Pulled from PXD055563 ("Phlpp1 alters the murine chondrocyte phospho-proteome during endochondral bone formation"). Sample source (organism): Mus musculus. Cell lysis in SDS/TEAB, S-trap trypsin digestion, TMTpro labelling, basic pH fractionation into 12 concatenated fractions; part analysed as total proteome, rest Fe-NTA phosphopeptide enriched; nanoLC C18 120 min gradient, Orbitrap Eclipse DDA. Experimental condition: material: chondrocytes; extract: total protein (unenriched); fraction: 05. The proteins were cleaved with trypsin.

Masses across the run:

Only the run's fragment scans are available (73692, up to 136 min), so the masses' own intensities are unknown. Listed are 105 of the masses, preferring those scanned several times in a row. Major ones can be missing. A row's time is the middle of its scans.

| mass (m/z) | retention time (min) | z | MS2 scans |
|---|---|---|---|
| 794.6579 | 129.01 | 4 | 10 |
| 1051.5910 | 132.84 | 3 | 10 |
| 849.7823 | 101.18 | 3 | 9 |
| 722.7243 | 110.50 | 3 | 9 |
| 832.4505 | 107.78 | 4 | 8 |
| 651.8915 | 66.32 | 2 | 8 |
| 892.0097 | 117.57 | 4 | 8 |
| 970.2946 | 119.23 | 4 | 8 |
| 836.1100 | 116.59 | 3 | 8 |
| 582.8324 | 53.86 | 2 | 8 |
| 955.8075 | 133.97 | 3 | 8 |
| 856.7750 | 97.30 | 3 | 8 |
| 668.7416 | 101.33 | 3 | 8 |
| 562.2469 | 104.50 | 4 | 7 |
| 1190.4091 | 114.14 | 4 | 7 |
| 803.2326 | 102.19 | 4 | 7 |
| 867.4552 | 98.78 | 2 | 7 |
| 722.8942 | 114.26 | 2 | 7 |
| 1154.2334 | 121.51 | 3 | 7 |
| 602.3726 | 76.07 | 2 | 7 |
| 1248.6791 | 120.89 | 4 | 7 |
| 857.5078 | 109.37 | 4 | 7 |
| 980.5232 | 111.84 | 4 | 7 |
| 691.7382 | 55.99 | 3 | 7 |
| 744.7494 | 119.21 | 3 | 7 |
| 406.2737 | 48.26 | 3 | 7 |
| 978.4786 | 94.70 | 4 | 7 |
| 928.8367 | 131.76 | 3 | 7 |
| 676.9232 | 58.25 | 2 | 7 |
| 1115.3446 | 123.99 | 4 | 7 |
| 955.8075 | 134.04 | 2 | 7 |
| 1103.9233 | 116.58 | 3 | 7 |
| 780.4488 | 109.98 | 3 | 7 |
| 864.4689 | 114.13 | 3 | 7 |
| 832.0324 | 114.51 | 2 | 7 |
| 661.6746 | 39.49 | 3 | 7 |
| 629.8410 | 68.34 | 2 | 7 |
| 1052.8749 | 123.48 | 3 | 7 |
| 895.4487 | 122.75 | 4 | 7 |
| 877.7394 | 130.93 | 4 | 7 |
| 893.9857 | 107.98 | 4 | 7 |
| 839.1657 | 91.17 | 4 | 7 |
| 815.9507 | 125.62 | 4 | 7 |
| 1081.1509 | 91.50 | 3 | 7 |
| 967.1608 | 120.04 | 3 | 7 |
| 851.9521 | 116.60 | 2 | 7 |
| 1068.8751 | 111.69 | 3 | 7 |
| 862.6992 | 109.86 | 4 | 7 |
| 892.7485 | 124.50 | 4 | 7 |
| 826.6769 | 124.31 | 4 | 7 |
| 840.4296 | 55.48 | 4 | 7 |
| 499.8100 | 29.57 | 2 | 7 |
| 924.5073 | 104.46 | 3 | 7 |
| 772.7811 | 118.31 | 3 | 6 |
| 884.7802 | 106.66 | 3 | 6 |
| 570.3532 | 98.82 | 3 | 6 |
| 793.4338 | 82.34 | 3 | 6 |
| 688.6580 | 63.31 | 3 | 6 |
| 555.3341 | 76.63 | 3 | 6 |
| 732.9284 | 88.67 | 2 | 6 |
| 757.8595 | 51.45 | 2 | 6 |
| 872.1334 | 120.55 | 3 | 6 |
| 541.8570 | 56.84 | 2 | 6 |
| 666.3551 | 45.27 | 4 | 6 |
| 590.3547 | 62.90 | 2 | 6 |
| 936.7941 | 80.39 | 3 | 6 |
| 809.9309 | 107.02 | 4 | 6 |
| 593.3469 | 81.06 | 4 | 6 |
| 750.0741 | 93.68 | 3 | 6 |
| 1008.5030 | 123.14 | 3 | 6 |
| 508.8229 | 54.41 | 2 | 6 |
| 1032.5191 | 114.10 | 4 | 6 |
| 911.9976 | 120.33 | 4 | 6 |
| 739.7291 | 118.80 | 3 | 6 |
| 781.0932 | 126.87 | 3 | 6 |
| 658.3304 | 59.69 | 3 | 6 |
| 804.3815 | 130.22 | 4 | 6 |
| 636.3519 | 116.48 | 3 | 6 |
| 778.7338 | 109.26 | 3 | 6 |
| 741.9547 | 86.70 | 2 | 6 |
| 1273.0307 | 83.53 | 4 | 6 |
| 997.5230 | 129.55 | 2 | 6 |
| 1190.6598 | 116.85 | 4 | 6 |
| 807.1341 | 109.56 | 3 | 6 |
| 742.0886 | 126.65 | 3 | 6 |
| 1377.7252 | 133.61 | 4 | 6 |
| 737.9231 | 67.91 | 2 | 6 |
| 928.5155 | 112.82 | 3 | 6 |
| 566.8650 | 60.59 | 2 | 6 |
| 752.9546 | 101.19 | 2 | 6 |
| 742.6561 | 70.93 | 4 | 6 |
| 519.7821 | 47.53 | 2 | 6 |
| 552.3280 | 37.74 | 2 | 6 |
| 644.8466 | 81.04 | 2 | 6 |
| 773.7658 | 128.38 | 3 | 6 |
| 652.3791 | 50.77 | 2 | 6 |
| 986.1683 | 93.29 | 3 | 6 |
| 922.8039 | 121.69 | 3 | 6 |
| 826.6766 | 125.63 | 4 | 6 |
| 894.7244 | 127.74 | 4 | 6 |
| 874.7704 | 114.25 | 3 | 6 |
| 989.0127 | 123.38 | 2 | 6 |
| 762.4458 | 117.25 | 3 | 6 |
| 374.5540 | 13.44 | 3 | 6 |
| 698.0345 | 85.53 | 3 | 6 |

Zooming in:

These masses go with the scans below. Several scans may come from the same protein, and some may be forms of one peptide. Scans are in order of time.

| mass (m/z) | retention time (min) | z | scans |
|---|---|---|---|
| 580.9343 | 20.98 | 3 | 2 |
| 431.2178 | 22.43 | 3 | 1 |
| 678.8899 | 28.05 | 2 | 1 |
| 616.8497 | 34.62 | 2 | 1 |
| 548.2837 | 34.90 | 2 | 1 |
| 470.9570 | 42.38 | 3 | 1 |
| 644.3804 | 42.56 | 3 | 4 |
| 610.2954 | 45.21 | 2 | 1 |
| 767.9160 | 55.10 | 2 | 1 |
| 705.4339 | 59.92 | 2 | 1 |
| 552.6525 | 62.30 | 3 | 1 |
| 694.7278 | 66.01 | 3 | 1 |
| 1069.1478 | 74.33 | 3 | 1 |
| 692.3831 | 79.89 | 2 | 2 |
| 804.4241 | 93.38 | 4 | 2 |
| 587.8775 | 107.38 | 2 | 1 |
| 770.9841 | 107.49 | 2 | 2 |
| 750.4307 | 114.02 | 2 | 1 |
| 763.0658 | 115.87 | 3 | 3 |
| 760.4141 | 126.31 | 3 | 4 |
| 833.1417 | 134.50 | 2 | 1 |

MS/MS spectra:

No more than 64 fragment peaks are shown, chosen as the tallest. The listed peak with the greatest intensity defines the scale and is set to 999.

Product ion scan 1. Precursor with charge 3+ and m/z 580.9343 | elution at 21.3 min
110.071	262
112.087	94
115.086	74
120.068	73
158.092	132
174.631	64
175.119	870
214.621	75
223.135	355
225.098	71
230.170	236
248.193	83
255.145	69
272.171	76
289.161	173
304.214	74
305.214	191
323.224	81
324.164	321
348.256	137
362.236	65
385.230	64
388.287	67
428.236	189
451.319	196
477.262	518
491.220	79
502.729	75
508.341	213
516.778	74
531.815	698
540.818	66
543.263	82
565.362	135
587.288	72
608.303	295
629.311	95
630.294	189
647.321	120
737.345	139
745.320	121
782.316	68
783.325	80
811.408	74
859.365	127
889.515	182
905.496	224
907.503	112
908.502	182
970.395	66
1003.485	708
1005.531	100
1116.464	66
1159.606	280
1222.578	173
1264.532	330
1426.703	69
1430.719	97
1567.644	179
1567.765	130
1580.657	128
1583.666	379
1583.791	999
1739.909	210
Best candidate: [TMTpro]-GDMEQNDSDNRR (confidence 0.99)
From: Ras GTPase-activating protein-binding protein 2 (G3bp2, P97379)
Annotation:
- 175.119: y1
- 223.135: y3^2+
- 647.321: y5
- 324.164: y5^2+
- 502.729: y8^2+
- 1264.532: y10
- 362.236: b1
- 477.262: b2
- 608.303: b3
- 737.345: b4
- 158.092: y1-NH3
- 428.236: y3-NH3
- 214.621: y3-NH3^2+
- 543.263: y4-NH3
- 629.311: y5-H2O
- 630.294: y5-NH3
- 745.320: y6-NH3
- 859.365: y7-NH3
- 1116.464: y9-NH3
- 112.087: R-NH3 immonium
- 305.214: cleaved tag

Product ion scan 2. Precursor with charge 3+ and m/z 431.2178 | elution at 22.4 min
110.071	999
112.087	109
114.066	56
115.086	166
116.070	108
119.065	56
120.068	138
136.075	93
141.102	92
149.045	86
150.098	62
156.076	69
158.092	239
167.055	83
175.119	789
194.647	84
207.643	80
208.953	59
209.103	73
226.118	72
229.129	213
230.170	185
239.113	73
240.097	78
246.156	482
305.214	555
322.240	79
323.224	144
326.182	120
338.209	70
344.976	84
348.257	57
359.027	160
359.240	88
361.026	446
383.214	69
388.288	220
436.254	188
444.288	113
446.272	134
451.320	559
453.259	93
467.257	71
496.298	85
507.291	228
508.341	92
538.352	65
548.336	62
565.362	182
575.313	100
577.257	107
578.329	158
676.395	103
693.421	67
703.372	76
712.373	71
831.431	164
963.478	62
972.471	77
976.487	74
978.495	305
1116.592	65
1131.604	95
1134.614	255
Best candidate: [TMTpro]-MAAHESDAR (confidence 0.99)
From: Eukaryotic translation initiation factor 3 subunit C (Eif3c, Q8R1B4)
Annotation:
- 175.119: y1
- 246.156: y2
- 577.257: y5
- 436.254: b1
- 507.291: b2
- 578.329: b3
- 158.092: y1-NH3
- 229.129: y2-NH3
- 110.071: H immonium
- 112.087: R-NH3 immonium
- 305.214: cleaved tag

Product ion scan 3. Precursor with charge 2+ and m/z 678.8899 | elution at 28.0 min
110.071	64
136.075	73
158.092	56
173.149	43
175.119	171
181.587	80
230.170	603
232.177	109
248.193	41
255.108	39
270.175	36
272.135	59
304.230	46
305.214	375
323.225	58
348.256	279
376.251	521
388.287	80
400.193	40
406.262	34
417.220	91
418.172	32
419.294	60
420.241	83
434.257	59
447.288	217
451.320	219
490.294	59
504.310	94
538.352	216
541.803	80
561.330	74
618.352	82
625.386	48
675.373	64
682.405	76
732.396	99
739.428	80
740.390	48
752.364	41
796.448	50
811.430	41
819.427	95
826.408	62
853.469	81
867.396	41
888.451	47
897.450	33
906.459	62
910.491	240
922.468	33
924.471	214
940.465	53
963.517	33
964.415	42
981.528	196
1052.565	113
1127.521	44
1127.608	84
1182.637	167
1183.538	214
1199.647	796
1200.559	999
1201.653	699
Best candidate: [TMTpro]-AAGGGGGSSK[TMTpro] (confidence 0.99)
From: Regulation of nuclear pre-mRNA domain-containing protein 2 (Rprd2, Q6NXI6)
Annotation:
- 451.320: y1
- 538.352: y2
- 625.386: y3
- 682.405: y4
- 739.428: y5
- 796.448: y6
- 853.469: y7
- 910.491: y8
- 981.528: y9
- 376.251: b1
- 447.288: b2
- 504.310: b3
- 561.330: b4
- 618.352: b5
- 675.373: b6
- 732.396: b7
- 819.427: b8
- 906.459: b9
- 963.517: y9-H2O
- 888.451: b9-H2O
- 348.256: a1
- 419.294: a2
- 305.214: cleaved tag

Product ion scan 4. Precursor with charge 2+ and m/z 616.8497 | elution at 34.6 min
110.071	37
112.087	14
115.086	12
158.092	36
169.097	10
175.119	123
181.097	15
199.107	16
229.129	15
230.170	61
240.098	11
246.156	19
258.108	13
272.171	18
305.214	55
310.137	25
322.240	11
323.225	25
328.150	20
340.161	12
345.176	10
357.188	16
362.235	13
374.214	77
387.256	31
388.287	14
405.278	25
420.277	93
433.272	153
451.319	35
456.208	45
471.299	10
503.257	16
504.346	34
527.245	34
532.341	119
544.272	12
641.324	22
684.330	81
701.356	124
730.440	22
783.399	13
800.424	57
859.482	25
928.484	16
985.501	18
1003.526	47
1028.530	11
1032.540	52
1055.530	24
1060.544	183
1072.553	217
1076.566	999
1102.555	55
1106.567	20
Best candidate: [TMTpro]-QVPTEQAR (confidence 0.99)
From: Ras-related protein Rab-40C (Rab40c, Q8VHQ4)
Annotation:
- 175.119: y1
- 246.156: y2
- 374.214: y3
- 503.257: y4
- 701.356: y6
- 800.424: y7
- 433.272: b1
- 532.341: b2
- 730.440: b4
- 859.482: b5
- 158.092: y1-NH3
- 229.129: y2-NH3
- 357.188: y3-NH3
- 684.330: y6-NH3
- 783.399: y7-NH3
- 405.278: a1
- 504.346: a2
- 310.137: internal PTE-H2O
- 328.150: internal PTE
- 456.208: internal PTEQ
- 527.245: internal PTEQA
- 112.087: R-NH3 immonium
- 305.214: cleaved tag

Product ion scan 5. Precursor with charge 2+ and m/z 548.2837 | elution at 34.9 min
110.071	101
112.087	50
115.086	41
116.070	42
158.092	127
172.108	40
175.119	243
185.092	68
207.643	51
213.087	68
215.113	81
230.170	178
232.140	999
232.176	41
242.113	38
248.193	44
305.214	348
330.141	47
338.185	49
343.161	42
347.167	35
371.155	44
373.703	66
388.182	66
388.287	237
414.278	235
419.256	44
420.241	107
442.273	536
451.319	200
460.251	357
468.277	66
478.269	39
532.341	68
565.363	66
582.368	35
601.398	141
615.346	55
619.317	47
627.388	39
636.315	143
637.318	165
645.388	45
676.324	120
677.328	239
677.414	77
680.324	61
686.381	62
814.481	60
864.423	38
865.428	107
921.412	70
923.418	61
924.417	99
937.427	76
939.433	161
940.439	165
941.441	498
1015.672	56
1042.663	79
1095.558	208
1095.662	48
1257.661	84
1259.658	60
Best candidate: [TMTpro]-DTDLDGR (confidence 0.99)
From: Cartilage oligomeric matrix protein (Comp, Q9R0G6)
Annotation:
- 175.119: y1
- 232.140: y2
- 347.167: y3
- 460.251: y4
- 676.324: y6
- 420.241: b1
- 636.315: b3
- 864.423: b5
- 158.092: y1-NH3
- 215.113: y2-NH3
- 330.141: y3-NH3
- 1095.558: prec
- 112.087: R-NH3 immonium
- 305.214: cleaved tag

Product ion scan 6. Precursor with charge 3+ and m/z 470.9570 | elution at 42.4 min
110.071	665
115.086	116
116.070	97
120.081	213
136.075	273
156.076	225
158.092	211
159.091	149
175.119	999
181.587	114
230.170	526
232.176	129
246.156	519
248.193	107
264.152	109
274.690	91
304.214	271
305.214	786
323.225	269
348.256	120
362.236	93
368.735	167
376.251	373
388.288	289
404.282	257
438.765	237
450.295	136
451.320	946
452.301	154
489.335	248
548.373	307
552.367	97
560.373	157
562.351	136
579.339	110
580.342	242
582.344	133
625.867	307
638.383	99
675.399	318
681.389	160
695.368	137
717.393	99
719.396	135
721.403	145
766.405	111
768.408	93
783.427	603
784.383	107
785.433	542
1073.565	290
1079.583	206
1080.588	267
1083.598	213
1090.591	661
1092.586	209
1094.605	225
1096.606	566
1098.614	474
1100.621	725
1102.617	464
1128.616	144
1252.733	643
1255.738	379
Best candidate: [TMTpro]-ALADEK[TMTpro]R (confidence 0.99)
From: Ubiquitin-like protein 4A (Ubl4a, P21126)
Annotation:
- 175.119: y1
- 304.214: y2^2+
- 368.735: y3^2+
- 376.251: b1
- 489.335: b2
- 560.373: b3
- 675.399: b4
- 158.092: y1-NH3
- 348.256: a1
- 305.214: cleaved tag

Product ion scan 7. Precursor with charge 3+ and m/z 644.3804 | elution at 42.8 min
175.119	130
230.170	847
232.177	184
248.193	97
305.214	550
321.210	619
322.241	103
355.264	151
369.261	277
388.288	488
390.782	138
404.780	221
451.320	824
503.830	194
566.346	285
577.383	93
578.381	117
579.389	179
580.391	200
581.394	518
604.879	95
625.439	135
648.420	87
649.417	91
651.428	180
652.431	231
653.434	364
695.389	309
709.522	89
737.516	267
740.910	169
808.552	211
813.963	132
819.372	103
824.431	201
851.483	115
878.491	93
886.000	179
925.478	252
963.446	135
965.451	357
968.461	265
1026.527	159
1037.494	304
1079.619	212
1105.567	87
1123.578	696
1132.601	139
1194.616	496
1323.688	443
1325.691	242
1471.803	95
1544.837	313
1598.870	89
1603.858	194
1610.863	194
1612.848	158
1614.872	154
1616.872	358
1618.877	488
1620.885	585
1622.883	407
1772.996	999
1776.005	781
Best candidate: [TMTpro]-K[TMTpro]APTTEEDK[TMTpro] (confidence 0.99)
From: Eukaryotic translation initiation factor 3 subunit C (Eif3c, Q8R1B4)
Annotation:
- 451.320: y1
- 566.346: y2
- 695.389: y3
- 824.431: y4
- 925.478: y5
- 1026.527: y6
- 1123.578: y7
- 1194.616: y8
- 737.516: b1
- 369.261: b1^2+
- 808.552: b2
- 404.780: b2^2+
- 503.830: b4^2+
- 740.910: b8^2+
- 1105.567: y7-H2O
- 709.522: a1
- 305.214: cleaved tag

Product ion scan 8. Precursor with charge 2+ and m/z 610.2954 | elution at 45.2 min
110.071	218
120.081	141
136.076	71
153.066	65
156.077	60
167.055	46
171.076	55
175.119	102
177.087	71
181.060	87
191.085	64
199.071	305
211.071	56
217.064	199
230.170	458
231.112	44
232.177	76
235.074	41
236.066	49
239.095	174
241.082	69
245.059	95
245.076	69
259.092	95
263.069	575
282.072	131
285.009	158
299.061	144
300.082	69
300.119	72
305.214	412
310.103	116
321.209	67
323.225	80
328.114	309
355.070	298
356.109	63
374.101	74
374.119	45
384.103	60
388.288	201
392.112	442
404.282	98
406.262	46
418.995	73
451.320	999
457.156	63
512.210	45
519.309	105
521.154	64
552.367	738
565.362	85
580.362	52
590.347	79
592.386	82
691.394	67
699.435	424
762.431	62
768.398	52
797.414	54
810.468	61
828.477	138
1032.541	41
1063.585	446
Best candidate: M[Oxidation]DEEFTK[TMTpro] (confidence 0.99)
From: Eukaryotic translation initiation factor 3 subunit C (Eif3c, Q8R1B4)
Annotation:
- 451.320: y1
- 552.367: y2
- 699.435: y3
- 828.477: y4
- 263.069: b2
- 392.112: b3
- 521.154: b4
- 810.468: y4-H2O
- 199.071: b2-CH4SO
- 245.059: b2-H2O
- 328.114: b3-CH4SO
- 374.101: b3-H2O
- 457.156: b4-CH4SO
- 235.074: a2
- 356.109: internal DEE-H2O
- 374.119: internal DEE
- 120.081: F immonium
- 305.214: cleaved tag

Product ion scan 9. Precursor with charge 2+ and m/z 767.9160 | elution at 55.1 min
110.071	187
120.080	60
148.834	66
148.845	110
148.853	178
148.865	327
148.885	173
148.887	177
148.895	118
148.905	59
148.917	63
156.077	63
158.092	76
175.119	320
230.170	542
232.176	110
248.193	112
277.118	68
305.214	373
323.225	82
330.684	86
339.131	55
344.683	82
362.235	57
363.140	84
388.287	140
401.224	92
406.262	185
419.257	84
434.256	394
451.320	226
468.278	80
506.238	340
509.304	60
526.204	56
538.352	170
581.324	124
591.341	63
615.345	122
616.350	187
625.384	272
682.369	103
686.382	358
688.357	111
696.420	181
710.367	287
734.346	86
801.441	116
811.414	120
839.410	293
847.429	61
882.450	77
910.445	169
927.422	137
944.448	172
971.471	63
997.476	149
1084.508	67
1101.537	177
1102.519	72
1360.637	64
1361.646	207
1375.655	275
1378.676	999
Best candidate: [TMTpro]-EFEEASSK[TMTpro] (confidence 0.99)
From: Regulation of nuclear pre-mRNA domain-containing protein 2 (Rprd2, Q6NXI6)
Annotation:
- 451.320: y1
- 538.352: y2
- 625.384: y3
- 696.420: y4
- 434.256: b1
- 581.324: b2
- 710.367: b3
- 839.410: b4
- 910.445: b5
- 997.476: b6
- 1084.508: b7
- 406.262: a1
- 682.369: a3
- 811.414: a4
- 882.450: a5
- 120.080: F immonium
- 305.214: cleaved tag

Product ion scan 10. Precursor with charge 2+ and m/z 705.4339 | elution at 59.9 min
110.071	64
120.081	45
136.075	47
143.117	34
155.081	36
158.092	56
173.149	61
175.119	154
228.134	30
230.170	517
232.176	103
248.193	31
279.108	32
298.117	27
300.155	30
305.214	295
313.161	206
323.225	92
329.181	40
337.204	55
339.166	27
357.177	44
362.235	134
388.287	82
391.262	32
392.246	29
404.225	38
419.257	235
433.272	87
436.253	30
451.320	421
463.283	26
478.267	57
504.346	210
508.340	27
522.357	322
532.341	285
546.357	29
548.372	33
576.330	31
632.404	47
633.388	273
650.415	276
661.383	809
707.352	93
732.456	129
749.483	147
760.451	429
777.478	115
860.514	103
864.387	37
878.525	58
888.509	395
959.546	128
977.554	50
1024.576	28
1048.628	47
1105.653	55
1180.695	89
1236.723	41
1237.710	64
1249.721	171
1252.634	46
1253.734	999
Best candidate: [TMTpro]-GGLEVQAK[TMTpro] (confidence 0.99)
From: Ribosome biogenesis protein BRX1 homolog (Brix1, Q9DCA5)
Annotation:
- 451.320: y1
- 522.357: y2
- 650.415: y3
- 749.483: y4
- 878.525: y5
- 1048.628: y7
- 362.235: b1
- 419.257: b2
- 532.341: b3
- 661.383: b4
- 760.451: b5
- 888.509: b6
- 959.546: b7
- 632.404: y3-H2O
- 633.388: y3-NH3
- 732.456: y4-NH3
- 860.514: y5-H2O
- 391.262: a2
- 504.346: a3
- 228.134: internal VQ
- 300.155: internal GLE
- 339.166: internal EVQ-H2O
- 357.177: internal EVQ
- 305.214: cleaved tag

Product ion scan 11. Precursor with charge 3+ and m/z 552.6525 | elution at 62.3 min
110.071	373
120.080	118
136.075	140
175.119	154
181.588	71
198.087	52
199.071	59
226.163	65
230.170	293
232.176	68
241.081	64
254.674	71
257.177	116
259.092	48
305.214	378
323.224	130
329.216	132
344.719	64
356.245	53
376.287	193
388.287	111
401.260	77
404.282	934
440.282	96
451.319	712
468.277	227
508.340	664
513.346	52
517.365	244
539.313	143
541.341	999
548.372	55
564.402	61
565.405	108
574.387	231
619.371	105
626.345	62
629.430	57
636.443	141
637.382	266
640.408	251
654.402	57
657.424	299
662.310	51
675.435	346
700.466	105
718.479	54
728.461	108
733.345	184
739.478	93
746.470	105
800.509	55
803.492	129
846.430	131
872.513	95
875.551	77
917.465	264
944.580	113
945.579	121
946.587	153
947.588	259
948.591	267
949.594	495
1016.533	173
Best candidate: [TMTpro]-VLGTAGSEEGK[TMTpro] (confidence 0.99)
From: Quinone oxidoreductase (Cryz, P47199)
Annotation:
- 451.319: y1
- 226.163: y1^2+
- 508.340: y2
- 254.674: y2^2+
- 637.382: y3
- 404.282: b1
- 517.365: b2
- 574.387: b3
- 675.435: b4
- 746.470: b5
- 803.492: b6
- 619.371: y3-H2O
- 657.424: b4-H2O
- 728.461: b5-H2O
- 872.513: b7-H2O
- 376.287: a1
- 718.479: a5
- 305.214: cleaved tag

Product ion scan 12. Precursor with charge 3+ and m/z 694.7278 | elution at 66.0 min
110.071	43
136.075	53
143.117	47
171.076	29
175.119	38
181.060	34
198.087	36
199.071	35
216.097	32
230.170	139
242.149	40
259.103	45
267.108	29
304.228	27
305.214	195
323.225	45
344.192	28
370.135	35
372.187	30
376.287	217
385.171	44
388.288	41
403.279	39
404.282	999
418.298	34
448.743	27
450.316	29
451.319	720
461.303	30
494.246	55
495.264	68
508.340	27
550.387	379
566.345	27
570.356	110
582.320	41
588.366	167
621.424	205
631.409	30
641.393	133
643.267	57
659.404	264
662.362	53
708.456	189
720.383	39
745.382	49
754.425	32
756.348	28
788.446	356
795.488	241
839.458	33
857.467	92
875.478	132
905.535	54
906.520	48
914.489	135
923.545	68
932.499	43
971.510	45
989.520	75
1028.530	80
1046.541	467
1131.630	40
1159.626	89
Best candidate: [TMTpro]-VPSAESGGGLQSSAVK[TMTpro] (confidence 0.99)
From: MICOS complex subunit Mic25 (Chchd6, Q91VN4)
Annotation:
- 451.319: y1
- 550.387: y2
- 621.424: y3
- 708.456: y4
- 795.488: y5
- 923.545: y6
- 404.282: b1
- 588.366: b3
- 659.404: b4
- 788.446: b5
- 875.478: b6
- 932.499: b7
- 989.520: b8
- 1046.541: b9
- 1159.626: b10
- 905.535: y6-H2O
- 906.520: y6-NH3
- 570.356: b3-H2O
- 641.393: b4-H2O
- 857.467: b6-H2O
- 914.489: b7-H2O
- 971.510: b8-H2O
- 1028.530: b9-H2O
- 376.287: a1
- 631.409: a4
- 1131.630: a10
- 198.087: internal QS-H2O
- 216.097: internal QS
- 242.149: internal LQ
- 259.103: internal SGGG
- 385.171: internal PSAE
- 305.214: cleaved tag

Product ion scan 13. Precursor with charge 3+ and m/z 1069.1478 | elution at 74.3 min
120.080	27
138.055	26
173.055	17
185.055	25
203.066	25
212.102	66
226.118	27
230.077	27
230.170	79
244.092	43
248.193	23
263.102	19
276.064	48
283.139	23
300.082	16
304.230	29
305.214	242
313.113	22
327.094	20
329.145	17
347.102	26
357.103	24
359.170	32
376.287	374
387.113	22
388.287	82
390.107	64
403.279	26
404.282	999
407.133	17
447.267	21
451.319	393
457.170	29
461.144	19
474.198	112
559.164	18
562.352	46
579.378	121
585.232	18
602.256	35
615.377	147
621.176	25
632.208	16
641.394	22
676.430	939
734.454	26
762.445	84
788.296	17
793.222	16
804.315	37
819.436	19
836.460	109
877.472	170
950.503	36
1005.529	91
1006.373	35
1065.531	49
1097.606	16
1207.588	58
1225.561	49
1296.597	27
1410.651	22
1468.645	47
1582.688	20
Best candidate: [TMTpro]-VPNFDQSDSDGDGVGDAC[Carbamidomethyl]DNC[Carbamidomethyl]PQK[TMTpro] (confidence 0.99)
From: Cartilage oligomeric matrix protein (Comp, Q9R0G6)
Annotation:
- 451.319: y1
- 579.378: y2
- 676.430: y3
- 836.460: y4
- 950.503: y5
- 1065.531: y6
- 1225.561: y7
- 1296.597: y8
- 1468.645: y10
- 404.282: b1
- 615.377: b3
- 762.445: b4
- 877.472: b5
- 1005.529: b6
- 1207.588: b8
- 562.352: y2-NH3
- 819.436: y4-NH3
- 376.287: a1
- 734.454: a4
- 173.055: internal DG
- 185.055: internal SD-H2O
- 203.066: internal SD
- 212.102: internal PN
- 226.118: internal PQ
- 230.077: internal DN
- 244.092: internal DQ
- 263.102: internal FD
- 276.064: internal C[Carbamidomethyl]D
- 329.145: internal GDGV
- 347.102: internal DAC[Carbamidomethyl]
- 359.170: internal PNF
- 390.107: internal C[Carbamidomethyl]DN
- 461.144: internal AC[Carbamidomethyl]DN
- 474.198: internal PNFD
- 602.256: internal PNFDQ
- 120.080: F immonium
- 305.214: cleaved tag

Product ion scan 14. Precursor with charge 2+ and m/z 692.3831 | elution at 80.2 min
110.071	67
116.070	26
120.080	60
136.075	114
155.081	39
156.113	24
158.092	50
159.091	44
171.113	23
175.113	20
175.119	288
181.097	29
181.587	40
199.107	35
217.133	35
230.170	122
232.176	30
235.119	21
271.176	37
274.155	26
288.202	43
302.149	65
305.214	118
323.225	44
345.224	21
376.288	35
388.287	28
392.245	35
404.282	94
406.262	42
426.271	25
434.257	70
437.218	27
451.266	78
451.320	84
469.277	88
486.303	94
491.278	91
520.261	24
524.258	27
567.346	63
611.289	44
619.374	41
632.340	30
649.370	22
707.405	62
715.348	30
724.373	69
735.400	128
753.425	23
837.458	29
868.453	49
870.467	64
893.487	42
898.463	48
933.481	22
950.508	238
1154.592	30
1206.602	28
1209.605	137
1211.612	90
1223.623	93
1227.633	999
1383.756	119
Best candidate: [TMTpro]-EGPFYPTLR (confidence 0.99)
From: Malignant T-cell-amplified sequence 1 (Mcts1, Q9DB27)
Annotation:
- 175.119: y1
- 288.202: y2
- 486.303: y4
- 649.370: y5
- 893.487: y7
- 950.508: y8
- 434.257: b1
- 491.278: b2
- 735.400: b4
- 898.463: b5
- 158.092: y1-NH3
- 271.176: y2-NH3
- 469.277: y4-NH3
- 632.340: y5-NH3
- 933.481: y8-NH3
- 406.262: a1
- 707.405: a4
- 870.467: a5
- 1383.756: prec
- 302.149: internal GPF
- 120.080: F immonium
- 136.075: Y immonium
- 305.214: cleaved tag

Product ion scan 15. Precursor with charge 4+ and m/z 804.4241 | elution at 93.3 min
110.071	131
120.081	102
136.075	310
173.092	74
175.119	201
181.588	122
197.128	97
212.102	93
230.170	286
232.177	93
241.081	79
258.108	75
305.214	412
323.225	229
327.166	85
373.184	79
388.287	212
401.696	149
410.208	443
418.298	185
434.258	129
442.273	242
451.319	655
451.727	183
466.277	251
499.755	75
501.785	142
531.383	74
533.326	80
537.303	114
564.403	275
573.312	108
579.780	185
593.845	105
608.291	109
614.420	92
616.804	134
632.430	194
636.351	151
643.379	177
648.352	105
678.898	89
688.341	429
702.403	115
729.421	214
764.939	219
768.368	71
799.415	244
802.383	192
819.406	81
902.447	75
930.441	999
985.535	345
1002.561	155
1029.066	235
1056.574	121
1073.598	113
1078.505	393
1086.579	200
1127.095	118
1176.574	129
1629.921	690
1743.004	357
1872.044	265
Best candidate: [TMTpro]-HMDGGQIDGQEITATAVLAPWPRPPPR (confidence 0.99)
From: RNA-binding protein with serine-rich domain 1 (Rnps1, Q99M28)
Annotation:
- 175.119: y1
- 466.277: y4
- 1002.561: y8
- 501.785: y8^2+
- 1073.598: y9
- 537.303: y9^2+
- 593.845: y10^2+
- 643.379: y11^2+
- 678.898: y12^2+
- 729.421: y13^2+
- 764.939: y14^2+
- 1629.921: y15
- 1743.004: y16
- 1872.044: y17
- 1029.066: y19^2+
- 1086.579: y20^2+
- 442.273: b1
- 573.312: b2
- 688.341: b3
- 373.184: b4^2+
- 802.383: b5
- 401.696: b5^2+
- 930.441: b6
- 579.780: b8^2+
- 608.291: b9^2+
- 702.403: y6-NH3
- 985.535: y8-NH3
- 1056.574: y9-NH3
- 902.447: a6
- 173.092: internal TA
- 258.108: internal QE
- 110.071: H immonium
- 305.214: cleaved tag

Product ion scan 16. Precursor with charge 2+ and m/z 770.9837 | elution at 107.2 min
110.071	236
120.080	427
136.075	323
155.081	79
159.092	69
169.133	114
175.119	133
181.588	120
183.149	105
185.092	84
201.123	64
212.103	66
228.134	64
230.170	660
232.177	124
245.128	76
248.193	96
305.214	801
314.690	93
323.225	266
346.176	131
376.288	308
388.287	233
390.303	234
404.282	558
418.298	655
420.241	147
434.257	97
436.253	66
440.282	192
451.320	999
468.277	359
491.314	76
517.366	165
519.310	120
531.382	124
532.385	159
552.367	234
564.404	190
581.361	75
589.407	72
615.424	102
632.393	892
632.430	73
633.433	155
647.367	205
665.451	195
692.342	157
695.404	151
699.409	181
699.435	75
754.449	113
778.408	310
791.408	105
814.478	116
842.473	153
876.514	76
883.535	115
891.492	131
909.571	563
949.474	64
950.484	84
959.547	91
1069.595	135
Best candidate: [TMTpro]-VLDPFTIK[TMTpro] (confidence 0.75)
Annotation:
- 451.320: y1
- 564.404: y2
- 665.451: y3
- 909.571: y5
- 404.282: b1
- 517.366: b2
- 632.393: b3
- 876.514: b5
- 959.547: b6-H2O
- 376.288: a1
- 346.176: internal PFT
- 120.080: F immonium
- 305.214: cleaved tag

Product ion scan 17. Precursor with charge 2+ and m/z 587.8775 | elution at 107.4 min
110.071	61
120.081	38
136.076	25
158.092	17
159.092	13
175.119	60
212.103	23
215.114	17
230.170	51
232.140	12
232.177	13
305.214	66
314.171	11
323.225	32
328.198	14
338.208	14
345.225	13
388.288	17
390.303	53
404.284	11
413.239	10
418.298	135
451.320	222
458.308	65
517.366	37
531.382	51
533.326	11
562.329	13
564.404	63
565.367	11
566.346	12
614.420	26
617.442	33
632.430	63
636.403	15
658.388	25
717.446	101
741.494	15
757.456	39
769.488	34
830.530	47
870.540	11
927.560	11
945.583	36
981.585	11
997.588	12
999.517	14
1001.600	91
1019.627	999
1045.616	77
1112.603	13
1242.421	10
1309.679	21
Best candidate: [TMTpro]-LVAELLGR (confidence 0.99)
From: A-kinase anchoring protein 17A (Akap17a, A0AAA9WW07)
Annotation:
- 175.119: y1
- 232.140: y2
- 345.225: y3
- 458.308: y4
- 658.388: y6
- 757.456: y7
- 418.298: b1
- 517.366: b2
- 717.446: b4
- 830.530: b5
- 158.092: y1-NH3
- 215.114: y2-NH3
- 328.198: y3-NH3
- 390.303: a1
- 314.171: internal AEL
- 413.239: internal VAEL
- 305.214: cleaved tag

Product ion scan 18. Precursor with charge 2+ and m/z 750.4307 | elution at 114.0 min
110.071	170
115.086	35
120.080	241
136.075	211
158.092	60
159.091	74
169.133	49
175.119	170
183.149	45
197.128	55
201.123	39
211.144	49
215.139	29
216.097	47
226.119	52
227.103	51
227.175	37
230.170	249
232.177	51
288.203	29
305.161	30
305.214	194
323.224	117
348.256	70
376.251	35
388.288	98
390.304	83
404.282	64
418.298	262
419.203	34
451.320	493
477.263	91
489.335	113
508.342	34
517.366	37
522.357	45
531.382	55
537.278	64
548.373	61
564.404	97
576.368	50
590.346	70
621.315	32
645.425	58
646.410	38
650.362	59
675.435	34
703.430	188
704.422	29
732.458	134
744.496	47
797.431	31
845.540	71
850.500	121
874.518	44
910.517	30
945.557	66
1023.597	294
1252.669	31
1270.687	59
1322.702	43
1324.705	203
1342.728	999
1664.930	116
Best candidate: [TMTpro]-GDLLFLTNFR (confidence 0.99)
From: Signal peptidase complex catalytic subunit SEC11C (Sec11c, Q9D8V7)
Annotation:
- 175.119: y1
- 537.278: y4
- 650.362: y5
- 797.431: y6
- 910.517: y7
- 1023.597: y8
- 477.263: b2
- 590.346: b3
- 703.430: b4
- 850.500: b5
- 158.092: y1-NH3
- 305.161: y2-NH3
- 419.203: y3-NH3
- 675.435: a4
- 120.080: F immonium
- 305.214: cleaved tag

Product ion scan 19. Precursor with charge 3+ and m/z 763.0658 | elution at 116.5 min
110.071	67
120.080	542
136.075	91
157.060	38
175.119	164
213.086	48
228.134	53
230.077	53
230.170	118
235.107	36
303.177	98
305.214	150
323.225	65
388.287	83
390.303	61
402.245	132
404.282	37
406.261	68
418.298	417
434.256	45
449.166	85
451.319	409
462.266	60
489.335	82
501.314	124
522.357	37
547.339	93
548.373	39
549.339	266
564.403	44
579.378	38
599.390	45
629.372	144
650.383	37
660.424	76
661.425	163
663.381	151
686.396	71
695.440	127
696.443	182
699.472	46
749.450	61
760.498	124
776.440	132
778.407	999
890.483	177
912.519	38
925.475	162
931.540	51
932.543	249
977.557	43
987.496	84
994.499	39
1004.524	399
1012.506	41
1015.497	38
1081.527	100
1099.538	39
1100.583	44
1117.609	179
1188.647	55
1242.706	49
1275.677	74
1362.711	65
Best candidate: [TMTpro]-LMNDFSSALNNFQVVQR (confidence 0.99)
From: Syntaxin-12 (Stx12, Q9ER00)
Annotation:
- 175.119: y1
- 303.177: y2
- 402.245: y3
- 501.314: y4
- 629.372: y5
- 776.440: y6
- 890.483: y7
- 1004.524: y8
- 1117.609: y9
- 1188.647: y10
- 1275.677: y11
- 1362.711: y12
- 418.298: b1
- 549.339: b2
- 663.381: b3
- 778.407: b4
- 925.475: b5
- 1012.506: b6
- 1099.538: b7
- 987.496: y8-NH3
- 1100.583: y9-NH3
- 994.499: b6-H2O
- 1081.527: b7-H2O
- 390.303: a1
- 228.134: internal LN
- 230.077: internal ND
- 235.107: internal FS
- 120.080: F immonium
- 305.214: cleaved tag

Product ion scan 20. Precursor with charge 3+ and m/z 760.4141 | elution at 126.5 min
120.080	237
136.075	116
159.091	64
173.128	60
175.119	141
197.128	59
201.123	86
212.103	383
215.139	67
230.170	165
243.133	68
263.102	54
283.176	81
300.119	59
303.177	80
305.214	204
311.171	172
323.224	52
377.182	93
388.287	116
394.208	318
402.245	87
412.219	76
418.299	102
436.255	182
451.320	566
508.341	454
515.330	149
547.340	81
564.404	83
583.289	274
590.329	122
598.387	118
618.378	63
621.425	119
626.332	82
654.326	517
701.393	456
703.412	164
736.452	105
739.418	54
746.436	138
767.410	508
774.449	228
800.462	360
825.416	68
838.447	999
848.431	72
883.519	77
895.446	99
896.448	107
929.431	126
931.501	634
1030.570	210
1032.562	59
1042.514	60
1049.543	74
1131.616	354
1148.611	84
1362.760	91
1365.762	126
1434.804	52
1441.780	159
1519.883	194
Best candidate: [TMTpro]-MM[Oxidation]AIAPNVTVMVGELVGAR (confidence 0.95)
From: Nucleolar protein 58 (Nop58, Q6DFW4)
Annotation:
- 175.119: y1
- 303.177: y3
- 402.245: y4
- 515.330: y5
- 701.393: y7
- 800.462: y8
- 931.501: y9
- 1030.570: y10
- 1131.616: y11
- 1441.780: y14
- 436.255: b1
- 583.289: b2
- 654.326: b3
- 767.410: b4
- 838.447: b5
- 1049.543: b7
- 1148.611: b8
- 590.329: b3-CH4SO
- 703.412: b4-CH4SO
- 774.449: b5-CH4SO
- 626.332: a3
- 739.418: a4
- 173.128: internal VT-CO
- 201.123: internal VT
- 212.103: internal PN
- 215.139: internal EL-CO
- 243.133: internal EL
- 311.171: internal PNV
- 412.219: internal PNVT
- 305.214: cleaved tag

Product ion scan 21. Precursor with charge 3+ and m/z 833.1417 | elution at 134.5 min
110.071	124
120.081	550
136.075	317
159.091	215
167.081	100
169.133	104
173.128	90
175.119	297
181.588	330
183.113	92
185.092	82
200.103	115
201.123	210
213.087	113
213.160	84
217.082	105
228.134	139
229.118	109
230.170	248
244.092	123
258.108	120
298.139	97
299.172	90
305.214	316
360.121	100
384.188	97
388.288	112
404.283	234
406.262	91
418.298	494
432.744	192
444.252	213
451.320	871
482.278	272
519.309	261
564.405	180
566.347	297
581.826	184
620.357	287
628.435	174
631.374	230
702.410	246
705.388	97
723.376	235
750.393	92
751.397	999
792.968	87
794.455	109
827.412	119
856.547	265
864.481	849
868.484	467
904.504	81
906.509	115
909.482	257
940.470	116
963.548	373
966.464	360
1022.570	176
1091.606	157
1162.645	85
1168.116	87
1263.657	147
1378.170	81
Best candidate: [TMTpro]-VDTMIVQAISLLDDLDK[TMTpro] (confidence 0.99)
From: Nucleolar protein 58 (Nop58, Q6DFW4)
Annotation:
- 451.320: y1
- 566.347: y2
- 794.455: y4
- 909.482: y5
- 1022.570: y6
- 404.283: b1
- 519.309: b2
- 620.357: b3
- 751.397: b4
- 864.481: b5
- 963.548: b6
- 1091.606: b7
- 1162.645: b8
- 299.172: internal VQA
- 305.214: cleaved tag

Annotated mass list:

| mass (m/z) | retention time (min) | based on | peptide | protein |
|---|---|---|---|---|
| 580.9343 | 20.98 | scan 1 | [TMTpro]-GDMEQNDSDNRR | G3bp2 |
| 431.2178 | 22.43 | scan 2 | [TMTpro]-MAAHESDAR | Eif3c |
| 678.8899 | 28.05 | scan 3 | [TMTpro]-AAGGGGGSSK[TMTpro] | Rprd2 |
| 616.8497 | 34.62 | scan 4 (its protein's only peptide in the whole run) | [TMTpro]-QVPTEQAR | Rab40c (rests on one peptide) |
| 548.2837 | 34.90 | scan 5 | [TMTpro]-DTDLDGR | Comp |
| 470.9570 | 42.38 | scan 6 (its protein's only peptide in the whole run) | [TMTpro]-ALADEK[TMTpro]R | Ubl4a (rests on one peptide) |
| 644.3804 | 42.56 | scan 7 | [TMTpro]-K[TMTpro]APTTEEDK[TMTpro] | Eif3c |
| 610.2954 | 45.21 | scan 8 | M[Oxidation]DEEFTK[TMTpro] | Eif3c |
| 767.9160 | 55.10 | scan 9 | [TMTpro]-EFEEASSK[TMTpro] | Rprd2 |
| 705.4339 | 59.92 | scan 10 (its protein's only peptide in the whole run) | [TMTpro]-GGLEVQAK[TMTpro] | Brix1 (rests on one peptide) |
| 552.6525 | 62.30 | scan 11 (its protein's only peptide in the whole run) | [TMTpro]-VLGTAGSEEGK[TMTpro] | Cryz (rests on one peptide) |
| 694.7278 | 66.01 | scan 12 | [TMTpro]-VPSAESGGGLQSSAVK[TMTpro] | Chchd6 |
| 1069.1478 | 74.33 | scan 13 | [TMTpro]-VPNFDQSDSDGDGVGDAC[Carbamidomethyl]DNC[Carbamidomethyl]PQK[TMTpro] | Comp |
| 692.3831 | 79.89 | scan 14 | [TMTpro]-EGPFYPTLR | Mcts1 |
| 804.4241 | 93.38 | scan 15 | [TMTpro]-HMDGGQIDGQEITATAVLAPWPRPPPR | Rnps1 |
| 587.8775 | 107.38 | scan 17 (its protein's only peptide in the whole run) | [TMTpro]-LVAELLGR | Akap17a (rests on one peptide) |
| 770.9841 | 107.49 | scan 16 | [TMTpro]-VLDPFTIK[TMTpro] (uncertain) | - |
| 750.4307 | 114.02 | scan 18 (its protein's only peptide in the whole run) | [TMTpro]-GDLLFLTNFR | Sec11c (rests on one peptide) |
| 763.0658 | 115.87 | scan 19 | [TMTpro]-LMNDFSSALNNFQVVQR | Stx12 |
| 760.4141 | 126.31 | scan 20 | [TMTpro]-MM[Oxidation]AIAPNVTVMVGELVGAR | Nop58 |
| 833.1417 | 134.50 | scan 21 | [TMTpro]-VDTMIVQAISLLDDLDK[TMTpro] | Nop58 |

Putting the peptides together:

- Scans 2, 7 and 8: 3 peptides of Eukaryotic translation initiation factor 3 subunit C (Eif3c, Q8R1B4). These scans cover residues 257-265, 449-455 and 696-704 of its 911 residues.
- Scans 3 and 9: 2 peptides of Regulation of nuclear pre-mRNA domain-containing protein 2 (Rprd2, Q6NXI6). These scans cover residues 2-11 and 260-267 of its 1469 residues.
- Scans 5 and 13: 2 peptides of Cartilage oligomeric matrix protein (Comp, Q9R0G6). These scans cover residues 359-365 and 388-411 of its 755 residues.
- Scans 20 and 21: 2 peptides of Nucleolar protein 58 (Nop58, Q6DFW4). These scans cover residues 158-174 and 279-297 of its 536 residues.